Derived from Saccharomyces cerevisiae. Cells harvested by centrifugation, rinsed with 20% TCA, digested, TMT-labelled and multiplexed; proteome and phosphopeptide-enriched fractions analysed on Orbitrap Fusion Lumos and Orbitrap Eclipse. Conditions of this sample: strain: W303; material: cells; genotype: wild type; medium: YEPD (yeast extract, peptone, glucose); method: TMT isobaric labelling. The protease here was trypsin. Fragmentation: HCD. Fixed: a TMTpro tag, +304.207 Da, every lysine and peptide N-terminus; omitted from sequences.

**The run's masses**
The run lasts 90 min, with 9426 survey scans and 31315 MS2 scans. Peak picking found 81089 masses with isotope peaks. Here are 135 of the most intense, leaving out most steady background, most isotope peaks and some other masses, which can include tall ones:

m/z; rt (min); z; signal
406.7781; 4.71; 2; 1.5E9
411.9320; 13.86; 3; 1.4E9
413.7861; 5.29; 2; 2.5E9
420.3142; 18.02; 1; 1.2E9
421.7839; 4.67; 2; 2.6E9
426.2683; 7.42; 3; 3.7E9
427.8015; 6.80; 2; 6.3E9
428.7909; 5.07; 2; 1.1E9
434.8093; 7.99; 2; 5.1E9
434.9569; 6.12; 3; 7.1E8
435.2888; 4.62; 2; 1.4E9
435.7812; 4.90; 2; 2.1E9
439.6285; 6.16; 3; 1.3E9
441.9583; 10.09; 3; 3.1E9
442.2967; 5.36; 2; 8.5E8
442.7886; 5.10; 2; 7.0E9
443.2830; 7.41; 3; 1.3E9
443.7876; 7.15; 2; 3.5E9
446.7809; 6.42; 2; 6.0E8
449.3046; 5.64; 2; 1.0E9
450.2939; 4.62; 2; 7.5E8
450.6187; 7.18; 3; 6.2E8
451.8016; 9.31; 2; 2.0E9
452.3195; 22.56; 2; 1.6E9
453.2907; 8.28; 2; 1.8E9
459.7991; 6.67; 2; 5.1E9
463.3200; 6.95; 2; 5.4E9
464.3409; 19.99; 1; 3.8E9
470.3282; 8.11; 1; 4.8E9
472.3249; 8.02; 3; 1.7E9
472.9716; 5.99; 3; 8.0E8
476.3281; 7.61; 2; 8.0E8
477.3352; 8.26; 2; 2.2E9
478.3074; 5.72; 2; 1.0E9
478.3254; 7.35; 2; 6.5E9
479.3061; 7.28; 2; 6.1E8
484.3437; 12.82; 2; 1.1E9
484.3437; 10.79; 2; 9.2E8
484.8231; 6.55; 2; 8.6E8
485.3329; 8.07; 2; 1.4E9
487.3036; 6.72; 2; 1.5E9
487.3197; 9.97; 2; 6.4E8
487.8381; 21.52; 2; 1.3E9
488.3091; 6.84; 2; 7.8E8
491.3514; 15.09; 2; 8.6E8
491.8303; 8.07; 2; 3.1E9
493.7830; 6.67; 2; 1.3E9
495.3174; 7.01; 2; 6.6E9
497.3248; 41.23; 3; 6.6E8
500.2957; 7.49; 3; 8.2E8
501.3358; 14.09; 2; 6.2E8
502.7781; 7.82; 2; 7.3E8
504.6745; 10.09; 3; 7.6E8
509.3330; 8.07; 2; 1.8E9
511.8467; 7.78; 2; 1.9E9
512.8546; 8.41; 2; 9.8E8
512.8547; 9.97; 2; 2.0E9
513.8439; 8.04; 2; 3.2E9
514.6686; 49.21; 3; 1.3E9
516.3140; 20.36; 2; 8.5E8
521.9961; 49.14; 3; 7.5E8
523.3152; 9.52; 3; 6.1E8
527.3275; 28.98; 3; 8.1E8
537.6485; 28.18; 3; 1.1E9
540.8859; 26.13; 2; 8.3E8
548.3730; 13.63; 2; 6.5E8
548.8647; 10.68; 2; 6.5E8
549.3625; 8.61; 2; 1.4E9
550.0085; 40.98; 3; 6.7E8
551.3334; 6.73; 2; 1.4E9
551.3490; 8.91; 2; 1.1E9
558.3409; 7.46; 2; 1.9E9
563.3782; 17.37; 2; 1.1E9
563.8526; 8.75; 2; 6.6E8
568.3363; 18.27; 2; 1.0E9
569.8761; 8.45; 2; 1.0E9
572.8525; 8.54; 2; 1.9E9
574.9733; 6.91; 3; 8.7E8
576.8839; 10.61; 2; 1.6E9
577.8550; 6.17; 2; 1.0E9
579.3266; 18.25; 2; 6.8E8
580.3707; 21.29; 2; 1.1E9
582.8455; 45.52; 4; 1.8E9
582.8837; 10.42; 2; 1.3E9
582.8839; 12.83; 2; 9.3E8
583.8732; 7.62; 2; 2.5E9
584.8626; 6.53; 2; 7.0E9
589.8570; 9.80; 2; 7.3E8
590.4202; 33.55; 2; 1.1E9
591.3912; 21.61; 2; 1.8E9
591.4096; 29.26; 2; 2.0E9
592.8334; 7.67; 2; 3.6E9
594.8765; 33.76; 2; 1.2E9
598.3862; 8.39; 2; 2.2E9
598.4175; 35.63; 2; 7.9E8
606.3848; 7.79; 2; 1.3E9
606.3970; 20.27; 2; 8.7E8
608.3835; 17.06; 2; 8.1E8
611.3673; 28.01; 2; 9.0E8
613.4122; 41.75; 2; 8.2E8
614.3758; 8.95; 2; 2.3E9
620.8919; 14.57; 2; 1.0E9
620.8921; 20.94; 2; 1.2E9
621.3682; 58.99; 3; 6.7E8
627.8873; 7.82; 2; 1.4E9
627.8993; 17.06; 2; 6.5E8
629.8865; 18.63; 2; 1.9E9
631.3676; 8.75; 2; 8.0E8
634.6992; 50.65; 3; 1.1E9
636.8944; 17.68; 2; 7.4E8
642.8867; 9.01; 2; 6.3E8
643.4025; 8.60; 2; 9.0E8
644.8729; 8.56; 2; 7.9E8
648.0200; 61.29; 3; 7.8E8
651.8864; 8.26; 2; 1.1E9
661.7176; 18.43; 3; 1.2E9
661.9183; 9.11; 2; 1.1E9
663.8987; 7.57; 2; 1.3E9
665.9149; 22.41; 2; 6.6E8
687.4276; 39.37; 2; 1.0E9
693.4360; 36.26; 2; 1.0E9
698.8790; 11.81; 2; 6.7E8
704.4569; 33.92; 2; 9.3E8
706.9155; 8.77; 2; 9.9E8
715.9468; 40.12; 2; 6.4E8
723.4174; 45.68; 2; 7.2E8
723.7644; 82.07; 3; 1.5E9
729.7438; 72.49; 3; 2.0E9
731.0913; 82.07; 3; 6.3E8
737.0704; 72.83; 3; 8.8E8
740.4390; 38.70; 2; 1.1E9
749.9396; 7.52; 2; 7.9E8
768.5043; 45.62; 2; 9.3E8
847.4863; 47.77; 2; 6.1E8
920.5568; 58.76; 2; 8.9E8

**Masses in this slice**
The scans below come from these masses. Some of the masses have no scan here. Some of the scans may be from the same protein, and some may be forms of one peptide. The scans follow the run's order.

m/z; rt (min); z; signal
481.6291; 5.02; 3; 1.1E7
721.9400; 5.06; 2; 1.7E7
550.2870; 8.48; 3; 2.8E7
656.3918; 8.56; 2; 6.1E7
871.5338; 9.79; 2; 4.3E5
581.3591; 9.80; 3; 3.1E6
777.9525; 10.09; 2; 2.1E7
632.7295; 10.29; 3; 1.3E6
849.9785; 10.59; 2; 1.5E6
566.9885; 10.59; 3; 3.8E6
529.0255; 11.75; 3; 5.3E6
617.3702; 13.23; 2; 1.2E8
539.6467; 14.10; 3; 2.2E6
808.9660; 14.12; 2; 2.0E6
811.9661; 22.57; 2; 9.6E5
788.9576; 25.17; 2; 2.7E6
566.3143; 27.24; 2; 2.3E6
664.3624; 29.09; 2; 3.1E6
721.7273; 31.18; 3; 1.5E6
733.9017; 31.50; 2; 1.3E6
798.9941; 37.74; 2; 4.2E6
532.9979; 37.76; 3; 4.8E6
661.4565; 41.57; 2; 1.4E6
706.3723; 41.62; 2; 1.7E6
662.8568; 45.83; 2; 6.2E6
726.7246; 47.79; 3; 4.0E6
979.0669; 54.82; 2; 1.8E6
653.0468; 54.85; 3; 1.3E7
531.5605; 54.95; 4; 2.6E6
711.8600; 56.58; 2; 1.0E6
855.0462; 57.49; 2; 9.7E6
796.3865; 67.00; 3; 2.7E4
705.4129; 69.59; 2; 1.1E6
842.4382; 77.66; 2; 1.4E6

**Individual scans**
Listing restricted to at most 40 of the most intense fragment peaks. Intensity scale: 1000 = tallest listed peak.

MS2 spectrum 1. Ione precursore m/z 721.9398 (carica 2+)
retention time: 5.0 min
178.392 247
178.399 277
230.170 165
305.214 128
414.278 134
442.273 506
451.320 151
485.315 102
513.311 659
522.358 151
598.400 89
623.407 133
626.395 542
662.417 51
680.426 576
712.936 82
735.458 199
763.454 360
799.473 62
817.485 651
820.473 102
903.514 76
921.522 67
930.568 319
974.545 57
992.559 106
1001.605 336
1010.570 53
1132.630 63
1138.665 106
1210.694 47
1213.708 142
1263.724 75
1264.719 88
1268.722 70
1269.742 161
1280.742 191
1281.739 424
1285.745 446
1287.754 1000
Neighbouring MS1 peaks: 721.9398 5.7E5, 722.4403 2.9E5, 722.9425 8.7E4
Fragment matches: 451.320 [y1]; 522.358 [y2]; 623.407 [y3]; 680.426 [y4]; 817.485 [y5]; 930.568 [y6]; 1001.605 [y7]; 442.273 [b1]; 513.311 [b2]; 626.395 [b3]; 763.454 [b4]; 820.473 [b5]; 921.522 [b6]; 992.559 [b7]; 662.417 [y4-H2O]; 799.473 [y5-H2O]; 903.514 [b6-H2O]; 974.545 [b7-H2O]; 414.278 [a1]; 485.315 [a2]; 598.400 [a3]; 735.458 [a4]; 712.936 [parent-H2O^2+]; 305.214 [cleaved tag]
Interpretation: HALHGTAK
How sure: firm, 99%

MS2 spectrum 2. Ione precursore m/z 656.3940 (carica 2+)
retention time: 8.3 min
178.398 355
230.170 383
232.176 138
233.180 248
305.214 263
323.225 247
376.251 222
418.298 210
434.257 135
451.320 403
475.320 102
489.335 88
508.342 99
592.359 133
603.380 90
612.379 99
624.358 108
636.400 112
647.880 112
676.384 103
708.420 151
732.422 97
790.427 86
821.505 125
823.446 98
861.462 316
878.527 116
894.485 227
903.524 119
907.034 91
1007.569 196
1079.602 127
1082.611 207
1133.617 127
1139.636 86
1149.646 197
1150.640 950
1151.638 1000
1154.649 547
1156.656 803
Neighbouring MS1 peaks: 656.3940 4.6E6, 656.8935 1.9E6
Fragment matches: -
Interpretation: no reliable match

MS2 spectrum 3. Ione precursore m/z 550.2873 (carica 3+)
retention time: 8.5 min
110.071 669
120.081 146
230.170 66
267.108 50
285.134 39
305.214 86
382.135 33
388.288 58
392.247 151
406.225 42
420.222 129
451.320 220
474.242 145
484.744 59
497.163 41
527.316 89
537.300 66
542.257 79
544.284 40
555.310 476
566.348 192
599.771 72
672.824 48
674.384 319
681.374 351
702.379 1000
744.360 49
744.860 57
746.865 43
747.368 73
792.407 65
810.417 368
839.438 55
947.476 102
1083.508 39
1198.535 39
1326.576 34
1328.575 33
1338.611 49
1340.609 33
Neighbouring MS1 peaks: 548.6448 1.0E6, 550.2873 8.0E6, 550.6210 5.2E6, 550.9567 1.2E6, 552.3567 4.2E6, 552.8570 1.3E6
Fragment matches: 451.320 [y1]; 566.348 [y2]; 681.374 [y3]; 810.417 [y4]; 947.476 [y5]; 474.242 [y5^2+]; 392.247 [b1]; 555.310 [b2]; 702.379 [b3]; 839.438 [b4]; 420.222 [b4^2+]; 484.744 [b5^2+]; 1083.508 [b6]; 542.257 [b6^2+]; 1198.535 [b7]; 599.771 [b7^2+]; 792.407 [y4-H2O]; 537.300 [b2-H2O]; 527.316 [a2]; 674.384 [a3]; 544.284 [parent-H2O^3+]; 267.108 [int. HE]; 285.134 [int. FH]; 382.135 [int. HED]; 497.163 [int. HEDD]; 110.071 [imm H]; 120.081 [imm F]; 305.214 [cleaved tag]
Interpretation: SYFHEDDK
How sure: firm, 99%

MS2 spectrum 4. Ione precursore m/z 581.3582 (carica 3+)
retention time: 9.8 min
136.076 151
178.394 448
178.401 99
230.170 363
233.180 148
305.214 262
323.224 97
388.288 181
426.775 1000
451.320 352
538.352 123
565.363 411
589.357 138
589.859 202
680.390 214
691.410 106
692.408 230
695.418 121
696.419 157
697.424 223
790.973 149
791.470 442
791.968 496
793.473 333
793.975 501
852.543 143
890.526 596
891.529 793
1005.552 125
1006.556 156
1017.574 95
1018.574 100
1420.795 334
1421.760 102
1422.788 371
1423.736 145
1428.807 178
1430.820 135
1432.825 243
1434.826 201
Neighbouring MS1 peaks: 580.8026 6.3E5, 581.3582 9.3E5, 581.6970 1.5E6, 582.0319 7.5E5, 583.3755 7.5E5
Fragment matches: 451.320 [y1]; 565.363 [y2]; 680.390 [y3]; 793.473 [y4]; 890.526 [y5]; 1005.552 [y6]; 852.543 [b2]; 426.775 [b2^2+]; 589.357 [b5^2+]; 305.214 [cleaved tag]; 1006.556 [y6 M+1]
Interpretation: KDPIDNK
How sure: firm, 98%

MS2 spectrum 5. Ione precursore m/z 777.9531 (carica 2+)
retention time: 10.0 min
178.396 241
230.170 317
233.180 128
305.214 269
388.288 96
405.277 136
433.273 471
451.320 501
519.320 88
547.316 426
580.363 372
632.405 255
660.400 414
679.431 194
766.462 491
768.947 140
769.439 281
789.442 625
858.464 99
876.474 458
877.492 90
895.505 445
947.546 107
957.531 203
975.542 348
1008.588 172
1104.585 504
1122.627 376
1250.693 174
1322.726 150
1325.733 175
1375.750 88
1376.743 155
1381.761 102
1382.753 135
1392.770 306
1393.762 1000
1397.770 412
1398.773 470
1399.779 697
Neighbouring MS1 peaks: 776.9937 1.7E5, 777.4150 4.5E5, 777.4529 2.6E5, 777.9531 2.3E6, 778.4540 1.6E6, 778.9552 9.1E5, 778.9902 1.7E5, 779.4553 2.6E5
Fragment matches: 451.320 [y1]; 580.363 [y2]; 679.431 [y3]; 766.462 [y4]; 895.505 [y5]; 1008.588 [y6]; 1122.627 [y7]; 433.273 [b1]; 547.316 [b2]; 660.400 [b3]; 789.442 [b4]; 876.474 [b5]; 975.542 [b6]; 1104.585 [b7]; 877.492 [y5-H2O]; 858.464 [b5-H2O]; 957.531 [b6-H2O]; 405.277 [a1]; 519.320 [a2]; 632.405 [a3]; 947.546 [a6]; 768.947 [parent-H2O^2+]; 769.439 [parent-NH3^2+]; 305.214 [cleaved tag]
Interpretation: QNIESVEK
How sure: firm, 99%

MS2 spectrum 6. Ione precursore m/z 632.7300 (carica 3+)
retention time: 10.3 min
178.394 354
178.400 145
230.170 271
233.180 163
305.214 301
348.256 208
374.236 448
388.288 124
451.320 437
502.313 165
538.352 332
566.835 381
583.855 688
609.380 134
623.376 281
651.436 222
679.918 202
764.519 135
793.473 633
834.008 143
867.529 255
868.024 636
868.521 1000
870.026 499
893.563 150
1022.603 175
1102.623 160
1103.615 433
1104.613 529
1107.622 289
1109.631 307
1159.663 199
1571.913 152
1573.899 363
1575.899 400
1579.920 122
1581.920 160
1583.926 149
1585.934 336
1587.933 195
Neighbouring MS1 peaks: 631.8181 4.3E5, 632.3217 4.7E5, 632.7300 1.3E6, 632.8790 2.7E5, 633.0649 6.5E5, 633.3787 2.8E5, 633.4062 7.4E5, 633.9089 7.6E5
Fragment matches: 451.320 [y1]; 538.352 [y2]; 651.436 [y3]; 764.519 [y4]; 893.563 [y5]; 1022.603 [y6]; 1159.663 [y7]; 502.313 [b3^2+]; 566.835 [b4^2+]; 623.376 [b5^2+]; 679.918 [b6^2+]; 305.214 [cleaved tag]
Interpretation: KHEELLSK
How sure: firm, 99%

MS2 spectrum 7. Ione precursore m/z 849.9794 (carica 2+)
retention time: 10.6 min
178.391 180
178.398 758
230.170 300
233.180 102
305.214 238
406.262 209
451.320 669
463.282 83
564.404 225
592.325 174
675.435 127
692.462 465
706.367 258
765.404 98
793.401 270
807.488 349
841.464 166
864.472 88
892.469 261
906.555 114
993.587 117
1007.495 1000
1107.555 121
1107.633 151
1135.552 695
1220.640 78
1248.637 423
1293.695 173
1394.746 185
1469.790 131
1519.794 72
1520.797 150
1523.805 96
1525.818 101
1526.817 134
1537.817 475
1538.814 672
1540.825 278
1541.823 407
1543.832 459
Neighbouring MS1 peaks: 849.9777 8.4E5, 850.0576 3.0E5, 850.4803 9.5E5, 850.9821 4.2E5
Fragment matches: 451.320 [y1]; 564.404 [y2]; 692.462 [y3]; 807.488 [y4]; 906.555 [y5]; 993.587 [y6]; 1107.633 [y7]; 1293.695 [y9]; 406.262 [b1]; 463.282 [b2]; 592.325 [b3]; 706.367 [b4]; 793.401 [b5]; 892.469 [b6]; 1007.495 [b7]; 1135.552 [b8]; 1248.637 [b9]; 675.435 [y3-NH3]; 765.404 [a5]; 864.472 [a6]; 1107.555 [a8]; 1220.640 [a9]; 841.464 [parent-NH3^2+]; 305.214 [cleaved tag]
Interpretation: TGENSVDQIK
How sure: firm, 99%

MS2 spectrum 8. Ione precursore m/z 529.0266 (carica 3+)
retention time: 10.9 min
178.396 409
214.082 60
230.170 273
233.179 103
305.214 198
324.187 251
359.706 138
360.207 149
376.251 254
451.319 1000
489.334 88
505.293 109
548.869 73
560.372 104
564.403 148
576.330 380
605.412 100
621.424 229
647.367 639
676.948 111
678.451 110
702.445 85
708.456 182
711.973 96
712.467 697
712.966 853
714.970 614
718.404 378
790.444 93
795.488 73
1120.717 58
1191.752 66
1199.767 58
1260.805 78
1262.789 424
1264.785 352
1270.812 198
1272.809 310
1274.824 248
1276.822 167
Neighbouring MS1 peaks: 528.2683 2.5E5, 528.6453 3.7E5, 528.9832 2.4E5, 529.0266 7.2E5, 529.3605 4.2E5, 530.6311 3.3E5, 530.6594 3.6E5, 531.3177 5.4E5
Fragment matches: 451.319 [y1]; 548.869 [y5^2+]; 605.412 [y6^2+]; 376.251 [b1]; 489.334 [b2]; 560.372 [b3]; 702.445 [b5]; 305.214 [cleaved tag]
Interpretation: ALAAAKK
How sure: firm, 98%

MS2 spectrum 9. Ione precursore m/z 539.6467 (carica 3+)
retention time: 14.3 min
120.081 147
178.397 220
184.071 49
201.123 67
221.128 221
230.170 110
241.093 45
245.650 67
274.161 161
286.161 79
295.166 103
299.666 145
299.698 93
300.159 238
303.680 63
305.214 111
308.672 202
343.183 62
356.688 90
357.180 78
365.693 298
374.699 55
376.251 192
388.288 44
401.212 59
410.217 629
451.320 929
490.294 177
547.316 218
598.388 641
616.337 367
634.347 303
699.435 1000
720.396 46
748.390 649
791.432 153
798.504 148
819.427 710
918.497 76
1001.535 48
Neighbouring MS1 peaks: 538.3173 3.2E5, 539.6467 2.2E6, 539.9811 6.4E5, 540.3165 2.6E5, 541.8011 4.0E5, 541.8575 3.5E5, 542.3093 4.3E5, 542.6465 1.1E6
Fragment matches: 451.320 [y1]; 598.388 [y2]; 299.698 [y2^2+]; 699.435 [y3]; 798.504 [y4]; 376.251 [b1]; 490.294 [b2]; 547.316 [b3]; 634.347 [b4]; 748.390 [b5]; 819.427 [b6]; 918.497 [b7]; 616.337 [b4-H2O]; 1001.535 [b8-H2O]; 720.396 [a5]; 791.432 [a6]; 201.123 [int. VT]; 120.081 [imm F]; 305.214 [cleaved tag]
Interpretation: ANGSNAVTFK
How sure: firm, 99%

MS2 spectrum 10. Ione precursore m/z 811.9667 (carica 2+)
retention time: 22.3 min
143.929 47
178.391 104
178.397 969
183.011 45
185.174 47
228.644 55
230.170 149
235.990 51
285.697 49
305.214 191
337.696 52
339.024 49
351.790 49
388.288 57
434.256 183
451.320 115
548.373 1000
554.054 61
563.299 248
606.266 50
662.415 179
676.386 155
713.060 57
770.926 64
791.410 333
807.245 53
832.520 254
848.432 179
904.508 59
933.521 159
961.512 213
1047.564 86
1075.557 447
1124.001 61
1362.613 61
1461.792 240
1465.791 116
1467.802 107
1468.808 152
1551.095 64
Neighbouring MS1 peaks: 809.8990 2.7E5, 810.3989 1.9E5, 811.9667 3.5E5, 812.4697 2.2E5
Fragment matches: 451.320 [y1]; 548.373 [y2]; 662.415 [y3]; 832.520 [y5]; 434.256 [b1]; 563.299 [b2]; 676.386 [b3]; 791.410 [b4]; 848.432 [b5]; 961.512 [b6]; 1075.557 [b7]; 933.521 [a6]; 1047.564 [a7]; 305.214 [cleaved tag]
Interpretation: EELN(deam)GLNPK
How sure: firm, 99%

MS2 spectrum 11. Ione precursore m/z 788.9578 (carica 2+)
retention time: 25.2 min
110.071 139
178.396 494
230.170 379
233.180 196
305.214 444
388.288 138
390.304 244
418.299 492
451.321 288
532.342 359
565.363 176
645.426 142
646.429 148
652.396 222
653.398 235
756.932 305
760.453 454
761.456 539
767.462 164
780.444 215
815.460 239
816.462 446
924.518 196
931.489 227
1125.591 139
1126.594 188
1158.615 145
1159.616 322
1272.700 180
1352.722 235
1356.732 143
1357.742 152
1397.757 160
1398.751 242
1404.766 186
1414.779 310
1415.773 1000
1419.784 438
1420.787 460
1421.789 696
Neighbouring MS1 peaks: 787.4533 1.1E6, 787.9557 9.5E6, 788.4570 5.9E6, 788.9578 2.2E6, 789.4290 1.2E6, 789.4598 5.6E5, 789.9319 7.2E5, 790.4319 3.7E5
Fragment matches: 451.321 [y1]; 565.363 [y2]; 652.396 [y3]; 815.460 [y4]; 418.299 [b1]; 532.342 [b2]; 645.426 [b3]; 760.453 [b4]; 390.304 [a1]; 305.214 [cleaved tag]; 646.429 [b3 M+1]; 653.398 [y3 M+1]; 761.456 [b4 M+1]; 816.462 [y4 M+1]
Interpretation: LNLDYSNK selected as M+2
How sure: firm, 99%

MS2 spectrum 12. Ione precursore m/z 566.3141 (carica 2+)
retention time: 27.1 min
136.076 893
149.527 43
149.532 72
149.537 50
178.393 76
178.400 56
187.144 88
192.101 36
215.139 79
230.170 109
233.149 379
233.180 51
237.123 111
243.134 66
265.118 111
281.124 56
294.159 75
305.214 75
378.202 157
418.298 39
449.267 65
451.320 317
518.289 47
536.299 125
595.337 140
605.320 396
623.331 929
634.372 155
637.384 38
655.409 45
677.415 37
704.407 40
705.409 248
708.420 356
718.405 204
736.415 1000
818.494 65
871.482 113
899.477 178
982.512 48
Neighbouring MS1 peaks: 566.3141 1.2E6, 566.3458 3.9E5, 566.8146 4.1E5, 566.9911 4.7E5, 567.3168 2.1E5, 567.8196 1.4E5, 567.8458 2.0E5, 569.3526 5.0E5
Fragment matches: 233.149 [y2]; 449.267 [b2]; 536.299 [b3]; 623.331 [b4]; 736.415 [b5]; 899.477 [b6]; 215.139 [y2-H2O]; 378.202 [y3-H2O]; 518.289 [b3-H2O]; 605.320 [b4-H2O]; 718.405 [b5-H2O]; 982.512 [b7-H2O]; 595.337 [a4]; 708.420 [a5]; 871.482 [a6]; 237.123 [int. YT-CO]; 265.118 [int. YT]; 136.076 [imm Y]; 305.214 [cleaved tag]
Interpretation: GSSSLYTL
How sure: firm, 99%

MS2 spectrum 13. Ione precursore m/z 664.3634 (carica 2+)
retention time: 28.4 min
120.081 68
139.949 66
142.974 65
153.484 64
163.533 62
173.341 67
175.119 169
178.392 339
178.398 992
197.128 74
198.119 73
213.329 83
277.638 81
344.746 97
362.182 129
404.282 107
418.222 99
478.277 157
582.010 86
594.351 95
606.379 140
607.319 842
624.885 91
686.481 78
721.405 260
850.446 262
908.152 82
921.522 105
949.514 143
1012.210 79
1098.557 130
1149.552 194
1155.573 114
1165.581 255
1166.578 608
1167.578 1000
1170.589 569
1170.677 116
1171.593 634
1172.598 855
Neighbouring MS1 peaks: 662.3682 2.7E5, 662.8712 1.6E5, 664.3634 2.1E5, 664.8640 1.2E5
Fragment matches: 175.119 [y1]; 478.277 [y4]; 607.319 [y5]; 418.222 [y7^2+]; 606.379 [b3]; 721.405 [b4]; 850.446 [b5]; 949.514 [b6]; 362.182 [y3-NH3]; 921.522 [a6]; 120.081 [imm F]
Interpretation: STLDEVFGR
How sure: firm, 99%

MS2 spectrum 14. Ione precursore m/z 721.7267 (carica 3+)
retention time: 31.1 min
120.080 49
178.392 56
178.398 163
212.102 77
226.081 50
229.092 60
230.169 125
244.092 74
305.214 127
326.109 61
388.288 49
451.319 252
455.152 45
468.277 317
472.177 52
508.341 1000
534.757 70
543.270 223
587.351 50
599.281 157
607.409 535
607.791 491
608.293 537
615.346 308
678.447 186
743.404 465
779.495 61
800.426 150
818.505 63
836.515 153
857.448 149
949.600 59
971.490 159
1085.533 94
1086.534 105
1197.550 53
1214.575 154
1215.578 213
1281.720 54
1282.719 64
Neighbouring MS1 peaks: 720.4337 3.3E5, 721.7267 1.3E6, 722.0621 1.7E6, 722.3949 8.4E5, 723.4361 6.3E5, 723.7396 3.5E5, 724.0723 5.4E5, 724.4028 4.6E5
Fragment matches: 451.319 [y1]; 508.341 [y2]; 607.409 [y3]; 678.447 [y4]; 779.495 [y5]; 836.515 [y6]; 949.600 [y7]; 468.277 [b1]; 615.346 [b2]; 743.404 [b3]; 800.426 [b4]; 857.448 [b5]; 971.490 [b6]; 1085.533 [b7]; 1214.575 [b8]; 818.505 [y6-H2O]; 1197.550 [b8-NH3]; 587.351 [a2]; 226.081 [int. NE-H2O]; 229.092 [int. NN]; 244.092 [int. NE]; 120.080 [imm F]; 305.214 [cleaved tag]; 1086.534 [b7 M+1]; 1215.578 [b8 M+1]
Interpretation: YFQGGNNELGTAVGK
How sure: firm, 99%

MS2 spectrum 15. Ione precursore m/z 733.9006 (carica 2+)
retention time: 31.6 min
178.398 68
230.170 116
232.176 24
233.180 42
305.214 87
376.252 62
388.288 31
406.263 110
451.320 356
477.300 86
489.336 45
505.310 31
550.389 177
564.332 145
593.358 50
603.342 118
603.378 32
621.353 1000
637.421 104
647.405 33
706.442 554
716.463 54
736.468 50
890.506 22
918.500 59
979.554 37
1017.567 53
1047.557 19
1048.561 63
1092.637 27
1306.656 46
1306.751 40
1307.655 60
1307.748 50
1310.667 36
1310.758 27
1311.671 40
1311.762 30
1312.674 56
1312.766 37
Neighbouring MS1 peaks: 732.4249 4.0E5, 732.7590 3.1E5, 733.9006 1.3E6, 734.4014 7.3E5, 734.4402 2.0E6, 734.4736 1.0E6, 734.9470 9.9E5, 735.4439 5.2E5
Fragment matches: -
Interpretation: not identified

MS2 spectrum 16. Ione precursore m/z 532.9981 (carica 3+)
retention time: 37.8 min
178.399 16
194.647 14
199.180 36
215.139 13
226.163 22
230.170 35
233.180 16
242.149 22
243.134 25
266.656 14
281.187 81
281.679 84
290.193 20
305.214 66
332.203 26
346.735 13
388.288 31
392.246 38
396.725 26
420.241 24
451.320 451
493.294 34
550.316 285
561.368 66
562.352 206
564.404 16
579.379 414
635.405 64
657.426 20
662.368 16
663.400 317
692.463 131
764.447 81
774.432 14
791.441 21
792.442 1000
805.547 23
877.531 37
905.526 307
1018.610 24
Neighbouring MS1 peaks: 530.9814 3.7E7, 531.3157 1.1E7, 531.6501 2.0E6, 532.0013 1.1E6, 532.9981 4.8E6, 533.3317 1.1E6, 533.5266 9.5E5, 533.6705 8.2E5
Fragment matches: 451.320 [y1]; 226.163 [y1^2+]; 579.379 [y2]; 290.193 [y2^2+]; 692.463 [y3]; 346.735 [y3^2+]; 805.547 [y4]; 392.246 [b1]; 493.294 [b2]; 550.316 [b3]; 663.400 [b4]; 792.442 [b5]; 905.526 [b6]; 1018.610 [b7]; 561.368 [y2-H2O]; 562.352 [y2-NH3]; 281.679 [y2-NH3^2+]; 774.432 [b5-H2O]; 635.405 [a4]; 764.447 [a5]; 877.531 [a6]; 215.139 [int. LE-CO]; 242.149 [int. LQ]; 243.134 [int. LE]; 305.214 [cleaved tag]
Interpretation: STGLELLQK
How sure: firm, 99%

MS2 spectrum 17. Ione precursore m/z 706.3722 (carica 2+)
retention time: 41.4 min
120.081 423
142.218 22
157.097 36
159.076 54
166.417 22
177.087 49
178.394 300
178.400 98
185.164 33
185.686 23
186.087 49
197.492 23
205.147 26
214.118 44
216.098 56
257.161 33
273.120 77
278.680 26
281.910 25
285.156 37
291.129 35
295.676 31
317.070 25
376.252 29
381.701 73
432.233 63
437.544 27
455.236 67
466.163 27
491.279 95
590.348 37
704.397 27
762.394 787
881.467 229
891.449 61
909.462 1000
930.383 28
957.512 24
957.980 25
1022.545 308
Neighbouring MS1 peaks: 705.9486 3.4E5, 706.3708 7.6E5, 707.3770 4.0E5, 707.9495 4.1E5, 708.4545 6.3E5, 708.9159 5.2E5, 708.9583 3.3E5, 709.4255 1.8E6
Fragment matches: 177.087 [y2]; 291.129 [y4]; 376.252 [b1]; 491.279 [b2]; 590.348 [b3]; 762.394 [b5]; 909.462 [b6]; 1022.545 [b7]; 159.076 [y2-H2O]; 216.098 [y3-H2O]; 273.120 [y4-H2O]; 891.449 [b6-H2O]; 881.467 [a6]; 157.097 [int. VG]; 186.087 [int. GGA]; 214.118 [int. VGG]; 285.156 [int. VGGA]; 120.081 [imm F]
Interpretation: ADVDGFLVGGAS
How sure: firm, 99%

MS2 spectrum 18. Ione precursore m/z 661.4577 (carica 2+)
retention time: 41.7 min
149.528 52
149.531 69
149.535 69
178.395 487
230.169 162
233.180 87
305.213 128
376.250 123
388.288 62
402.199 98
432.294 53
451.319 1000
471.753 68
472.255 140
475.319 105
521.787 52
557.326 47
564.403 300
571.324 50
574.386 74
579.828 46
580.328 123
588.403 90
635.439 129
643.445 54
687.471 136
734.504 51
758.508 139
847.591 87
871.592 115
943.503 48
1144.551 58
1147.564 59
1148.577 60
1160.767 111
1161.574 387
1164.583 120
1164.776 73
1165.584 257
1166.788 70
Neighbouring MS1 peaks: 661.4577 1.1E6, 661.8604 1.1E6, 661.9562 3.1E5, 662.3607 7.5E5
Fragment matches: 451.319 [y1]; 564.403 [y2]; 734.504 [y4]; 847.591 [y5]; 475.319 [b2]; 588.403 [b3]; 758.508 [b5]; 871.592 [b6]; 305.213 [cleaved tag]
Interpretation: VALGILK
How sure: tentative, 45%
Not ruled out: something unlisted - tentative, 55%

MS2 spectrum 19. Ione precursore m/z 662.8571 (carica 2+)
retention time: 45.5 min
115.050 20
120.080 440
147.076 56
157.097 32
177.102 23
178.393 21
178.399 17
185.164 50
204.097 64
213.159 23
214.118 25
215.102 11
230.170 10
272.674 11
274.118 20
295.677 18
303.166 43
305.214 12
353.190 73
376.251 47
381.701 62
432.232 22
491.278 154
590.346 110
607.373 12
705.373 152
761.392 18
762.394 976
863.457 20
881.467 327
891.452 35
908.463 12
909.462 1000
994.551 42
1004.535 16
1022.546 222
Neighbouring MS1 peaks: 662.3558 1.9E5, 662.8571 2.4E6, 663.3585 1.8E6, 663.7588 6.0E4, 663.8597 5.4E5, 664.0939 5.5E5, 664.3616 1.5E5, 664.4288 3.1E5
Against scan 17, this peptide measures about 87.03 Da lighter. Recurring here: scan 17's b1, b2, b3, b5, b6 and b7. Shifted by that mass: scan 17's y4 to 204.097 (y3 here).
Fragment matches: 147.076 [y2]; 204.097 [y3]; 303.166 [y4]; 376.251 [b1]; 491.278 [b2]; 590.346 [b3]; 705.373 [b4]; 762.394 [b5]; 909.462 [b6]; 1022.546 [b7]; 891.452 [b6-H2O]; 1004.535 [b7-H2O]; 881.467 [a6]; 994.551 [a7]; 115.050 [int. GG]; 157.097 [int. VG]; 185.164 [int. LV-CO]; 213.159 [int. LV]; 214.118 [int. VGG]; 215.102 [int. DV]; 120.080 [imm F]; 305.214 [cleaved tag]
Interpretation: ADVDGFLVGGA
How sure: firm, 99%

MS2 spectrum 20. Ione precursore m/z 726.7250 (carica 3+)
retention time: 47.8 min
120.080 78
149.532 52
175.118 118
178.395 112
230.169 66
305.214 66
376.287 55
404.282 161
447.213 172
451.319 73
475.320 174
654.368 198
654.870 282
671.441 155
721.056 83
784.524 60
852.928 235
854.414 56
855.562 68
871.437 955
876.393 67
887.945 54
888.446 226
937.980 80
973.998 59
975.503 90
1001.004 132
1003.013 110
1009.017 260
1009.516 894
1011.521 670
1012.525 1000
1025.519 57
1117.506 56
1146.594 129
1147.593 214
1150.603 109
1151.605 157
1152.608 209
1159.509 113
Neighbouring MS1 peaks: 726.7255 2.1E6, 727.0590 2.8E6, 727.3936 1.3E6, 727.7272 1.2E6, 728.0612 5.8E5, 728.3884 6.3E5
Fragment matches: 175.118 [y1]; 871.437 [y9]; 887.945 [y18^2+]; 404.282 [b1]; 475.320 [b2]; 671.441 [b4]; 784.524 [b5]; 855.562 [b6]; 854.414 [y9-NH3]; 1159.509 [y12-NH3]; 376.287 [a1]; 721.056 [parent-NH3^3+]; 120.080 [imm F]; 305.214 [cleaved tag]
Interpretation: VAPVLAFPADGPNNTVGGR and a sodium ion in place of a proton (+21.982 Da), position not fixed by the fragments
How sure: tentative, 40%
Not ruled out: something unlisted - tentative, 60%

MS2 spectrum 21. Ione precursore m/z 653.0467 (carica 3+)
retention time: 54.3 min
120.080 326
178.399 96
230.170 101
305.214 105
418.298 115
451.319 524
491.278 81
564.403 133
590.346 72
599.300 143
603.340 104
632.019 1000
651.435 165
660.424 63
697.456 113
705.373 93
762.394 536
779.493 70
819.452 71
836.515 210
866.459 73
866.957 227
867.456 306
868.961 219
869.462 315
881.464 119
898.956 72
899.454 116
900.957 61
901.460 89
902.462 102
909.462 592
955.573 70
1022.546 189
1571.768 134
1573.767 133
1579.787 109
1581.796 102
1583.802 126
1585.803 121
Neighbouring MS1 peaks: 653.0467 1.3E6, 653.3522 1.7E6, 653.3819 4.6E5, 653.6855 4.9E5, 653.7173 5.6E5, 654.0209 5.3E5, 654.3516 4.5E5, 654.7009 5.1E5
Against scan 17, the neutral mass is about 545.39 Da heavier. Shared peaks include that scan's b2, b3, b5, b6 and b7. Shifted by that mass: scan 17's y4 to 836.515 (y6 here).
Fragment matches: 451.319 [y1]; 564.403 [y2]; 651.435 [y3]; 779.493 [y5]; 836.515 [y6]; 491.278 [b2]; 590.346 [b3]; 705.373 [b4]; 762.394 [b5]; 909.462 [b6]; 1022.546 [b7]; 881.464 [a6]; 120.080 [imm F]; 305.214 [cleaved tag]
Interpretation: ADVDGFLVGGASLK
How sure: firm, 99%

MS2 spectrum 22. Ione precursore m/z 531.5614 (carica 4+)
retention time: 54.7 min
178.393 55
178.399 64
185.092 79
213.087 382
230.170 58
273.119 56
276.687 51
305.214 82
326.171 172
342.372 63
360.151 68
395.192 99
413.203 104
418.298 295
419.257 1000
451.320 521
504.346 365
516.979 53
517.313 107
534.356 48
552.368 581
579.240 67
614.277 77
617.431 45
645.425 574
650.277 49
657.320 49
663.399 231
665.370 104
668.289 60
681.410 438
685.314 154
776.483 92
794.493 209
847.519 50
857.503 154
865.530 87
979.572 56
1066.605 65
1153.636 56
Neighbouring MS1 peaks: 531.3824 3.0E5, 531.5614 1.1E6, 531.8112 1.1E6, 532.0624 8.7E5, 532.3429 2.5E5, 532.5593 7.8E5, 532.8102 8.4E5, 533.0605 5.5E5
Fragment matches: 451.320 [y1]; 552.368 [y2]; 276.687 [y2^2+]; 681.410 [y3]; 794.493 [y4]; 865.530 [y5]; 979.572 [y6]; 1066.605 [y7]; 1153.636 [y8]; 419.257 [b1]; 645.425 [b3]; 857.503 [b5]; 534.356 [y2-H2O]; 663.399 [y3-H2O]; 776.483 [y4-H2O]; 847.519 [y5-H2O]; 504.346 [a2]; 617.431 [a3]; 185.092 [int. PD-CO]; 213.087 [int. PD]; 273.119 [int. SNA]; 326.171 [int. LPD]; 360.151 [int. SSNA]; 413.203 [int. PDLS]; 614.277 [int. PDLSSN]; 305.214 [cleaved tag]
Interpretation: NILPDLSSNALETK
How sure: firm, 99%

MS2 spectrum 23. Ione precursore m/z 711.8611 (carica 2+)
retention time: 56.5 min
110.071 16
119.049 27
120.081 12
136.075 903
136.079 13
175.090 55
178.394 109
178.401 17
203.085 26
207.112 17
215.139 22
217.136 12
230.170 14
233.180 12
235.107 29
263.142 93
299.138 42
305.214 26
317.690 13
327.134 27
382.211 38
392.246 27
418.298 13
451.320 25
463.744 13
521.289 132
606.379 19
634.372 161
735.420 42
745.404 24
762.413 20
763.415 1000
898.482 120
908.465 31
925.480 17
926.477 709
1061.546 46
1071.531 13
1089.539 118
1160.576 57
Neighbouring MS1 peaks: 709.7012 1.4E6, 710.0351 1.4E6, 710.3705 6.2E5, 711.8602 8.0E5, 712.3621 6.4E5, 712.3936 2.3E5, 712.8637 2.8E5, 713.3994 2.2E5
Fragment matches: 263.142 [y2]; 392.246 [b1]; 521.289 [b2]; 634.372 [b3]; 763.415 [b4]; 926.477 [b5]; 1089.539 [b6]; 1160.576 [b7]; 745.404 [b4-H2O]; 908.465 [b5-H2O]; 1071.531 [b6-H2O]; 606.379 [a3]; 735.420 [a4]; 898.482 [a5]; 1061.546 [a6]; 175.090 [int. AM-CO]; 203.085 [int. AM]; 207.112 [int. YA-CO]; 235.107 [int. YA]; 299.138 [int. YY-CO]; 327.134 [int. YY]; 136.075 [imm Y]; 305.214 [cleaved tag]
Interpretation: SELEYYAML
How sure: firm, 99%

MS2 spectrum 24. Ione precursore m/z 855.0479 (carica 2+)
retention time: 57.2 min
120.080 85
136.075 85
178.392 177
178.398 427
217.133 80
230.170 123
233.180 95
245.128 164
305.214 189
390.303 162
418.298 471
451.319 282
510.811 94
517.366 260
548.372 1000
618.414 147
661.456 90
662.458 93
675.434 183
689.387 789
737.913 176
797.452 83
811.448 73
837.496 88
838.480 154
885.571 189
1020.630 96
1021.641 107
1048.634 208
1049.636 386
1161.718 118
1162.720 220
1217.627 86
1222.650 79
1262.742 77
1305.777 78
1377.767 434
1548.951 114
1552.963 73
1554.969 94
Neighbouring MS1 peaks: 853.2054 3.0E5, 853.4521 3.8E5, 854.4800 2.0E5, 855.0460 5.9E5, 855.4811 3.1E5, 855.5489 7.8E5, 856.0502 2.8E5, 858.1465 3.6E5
Fragment matches: 451.319 [y1]; 548.372 [y2]; 661.456 [y3]; 418.298 [b1]; 517.366 [b2]; 618.414 [b3]; 675.434 [b4]; 885.571 [b6]; 1048.634 [b7]; 1161.718 [b8]; 390.303 [a1]; 136.075 [imm Y]; 305.214 [cleaved tag]
Interpretation: IVTGPLYLPK
How sure: firm, 99%

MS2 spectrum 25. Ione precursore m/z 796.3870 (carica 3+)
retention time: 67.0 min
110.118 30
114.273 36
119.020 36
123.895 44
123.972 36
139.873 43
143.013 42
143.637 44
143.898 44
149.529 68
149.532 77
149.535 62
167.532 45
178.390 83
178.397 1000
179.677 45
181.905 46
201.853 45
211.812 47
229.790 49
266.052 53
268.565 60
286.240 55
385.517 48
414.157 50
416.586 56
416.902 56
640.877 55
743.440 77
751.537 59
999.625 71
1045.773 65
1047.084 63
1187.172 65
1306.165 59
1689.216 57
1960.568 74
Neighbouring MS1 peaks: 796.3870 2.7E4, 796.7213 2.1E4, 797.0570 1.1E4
Fragment matches: -
Interpretation: no peptide assigned

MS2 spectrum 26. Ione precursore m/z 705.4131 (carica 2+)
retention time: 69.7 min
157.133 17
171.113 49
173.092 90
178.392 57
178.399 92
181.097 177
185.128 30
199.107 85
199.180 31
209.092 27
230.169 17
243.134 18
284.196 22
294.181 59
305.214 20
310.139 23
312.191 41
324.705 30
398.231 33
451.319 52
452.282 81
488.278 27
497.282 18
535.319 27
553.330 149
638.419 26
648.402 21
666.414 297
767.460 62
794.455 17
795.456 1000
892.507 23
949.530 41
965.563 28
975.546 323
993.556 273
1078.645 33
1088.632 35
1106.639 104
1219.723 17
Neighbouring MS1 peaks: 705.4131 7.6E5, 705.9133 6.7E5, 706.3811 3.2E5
Fragment matches: 452.282 [b1]; 553.330 [b2]; 666.414 [b3]; 795.456 [b4]; 892.507 [b5]; 993.556 [b6]; 1106.639 [b7]; 1219.723 [b8]; 173.092 [y2-H2O]; 535.319 [b2-H2O]; 648.402 [b3-H2O]; 975.546 [b6-H2O]; 1088.632 [b7-H2O]; 638.419 [a3]; 767.460 [a4]; 965.563 [a6]; 1078.645 [a7]; 157.133 [int. IA-CO]; 171.113 [int. PT-CO]; 181.097 [int. PT-H2O]; 185.128 [int. IA]; 199.107 [int. PT]; 243.134 [int. LE]; 294.181 [int. PTL-H2O]; 312.191 [int. PTL]; 305.214 [cleaved tag]
Interpretation: FTLEPTLIAT
How sure: firm, 99%

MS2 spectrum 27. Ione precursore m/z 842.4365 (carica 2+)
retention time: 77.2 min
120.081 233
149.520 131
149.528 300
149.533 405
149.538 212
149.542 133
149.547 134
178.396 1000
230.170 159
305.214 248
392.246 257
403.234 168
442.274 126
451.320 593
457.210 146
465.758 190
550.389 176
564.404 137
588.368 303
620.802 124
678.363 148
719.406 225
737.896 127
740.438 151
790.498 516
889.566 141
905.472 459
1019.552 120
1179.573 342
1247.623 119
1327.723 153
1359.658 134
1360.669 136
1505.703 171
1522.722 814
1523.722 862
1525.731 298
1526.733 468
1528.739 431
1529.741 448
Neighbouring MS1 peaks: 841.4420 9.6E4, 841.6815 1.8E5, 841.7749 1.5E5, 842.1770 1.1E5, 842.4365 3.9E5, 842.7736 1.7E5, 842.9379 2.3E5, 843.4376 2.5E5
Fragment matches: -
Interpretation: unknown

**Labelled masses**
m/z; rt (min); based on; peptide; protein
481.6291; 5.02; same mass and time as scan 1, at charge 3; HALHGTAK; RPL29
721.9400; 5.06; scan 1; HALHGTAK; RPL29
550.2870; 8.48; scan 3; SYFHEDDK; TPI1
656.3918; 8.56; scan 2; unlabelled; -
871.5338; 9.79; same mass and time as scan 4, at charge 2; KDPIDNK; NUC1
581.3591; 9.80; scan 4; KDPIDNK; NUC1
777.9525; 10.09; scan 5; QNIESVEK; BFR1
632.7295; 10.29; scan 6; KHEELLSK; BFR1
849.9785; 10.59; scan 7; TGENSVDQIK; TPI1
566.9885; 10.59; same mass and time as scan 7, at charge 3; TGENSVDQIK; TPI1
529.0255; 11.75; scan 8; ALAAAKK; RPL29
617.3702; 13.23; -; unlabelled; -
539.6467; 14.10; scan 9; ANGSNAVTFK; TPI1
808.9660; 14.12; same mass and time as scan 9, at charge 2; ANGSNAVTFK; TPI1
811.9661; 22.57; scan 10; EELN(deam)GLNPK; BFR1
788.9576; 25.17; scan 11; LNLDYSNK selected as M+2; BFR1
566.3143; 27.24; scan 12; GSSSLYTL; RPL38
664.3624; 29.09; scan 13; STLDEVFGR; YHR097C
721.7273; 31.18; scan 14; YFQGGNNELGTAVGK; RPL30
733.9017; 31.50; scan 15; unlabelled; -
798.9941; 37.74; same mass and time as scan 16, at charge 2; STGLELLQK; NUC1
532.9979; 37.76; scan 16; STGLELLQK; NUC1
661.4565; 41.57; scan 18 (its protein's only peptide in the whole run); VALGILK (only a guess); MSB4, if the peptide is right (rests on one peptide)
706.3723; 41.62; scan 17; ADVDGFLVGGAS; TPI1
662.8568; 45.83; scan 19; ADVDGFLVGGA; TPI1
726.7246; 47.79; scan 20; VAPVLAFPADGPNNTVGGR with a sodium ion in place of a proton (+21.982 Da) (unlocalised) (only a guess); YHR097C, if the peptide is right
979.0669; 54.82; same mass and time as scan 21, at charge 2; ADVDGFLVGGASLK; TPI1
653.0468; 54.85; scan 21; ADVDGFLVGGASLK; TPI1
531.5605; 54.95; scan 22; NILPDLSSNALETK; BFR1
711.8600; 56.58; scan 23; SELEYYAML; RPL30
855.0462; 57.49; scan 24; IVTGPLYLPK; NUC1
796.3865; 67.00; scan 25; unlabelled; -
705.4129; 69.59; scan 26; FTLEPTLIAT; BFR1
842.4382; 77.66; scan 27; unlabelled; -

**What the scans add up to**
- Scans 1 and 8: 2 peptides of Large ribosomal subunit protein eL29 (RPL29, P05747). These scans cover residues 45-59 of its 59 residues.
- Scans 3, 7, 9, 17, 19 and 21: 6 peptides of Triosephosphate isomerase (TPI1, P00942). These scans cover residues 75-84, 100-107, 212-221 and 224-237 of its 248 residues.
- Scans 4, 16 and 24: 3 peptides of Mitochondrial nuclease (NUC1, P08466). These scans cover residues 193-209 and 278-286 of its 329 residues.
- Scans 5, 6, 10, 11, 22 and 26: 6 peptides of Nuclear segregation protein BFR1 (BFR1, P38934). These scans cover residues 172-180, 309-322, 378-387, 412-419, 426-433 and 438-445 of its 470 residues.
- Scans 14 and 23: 2 peptides of Large ribosomal subunit protein eL30 (RPL30, P14120). These scans cover residues 54-62 and 69-83 of its 105 residues.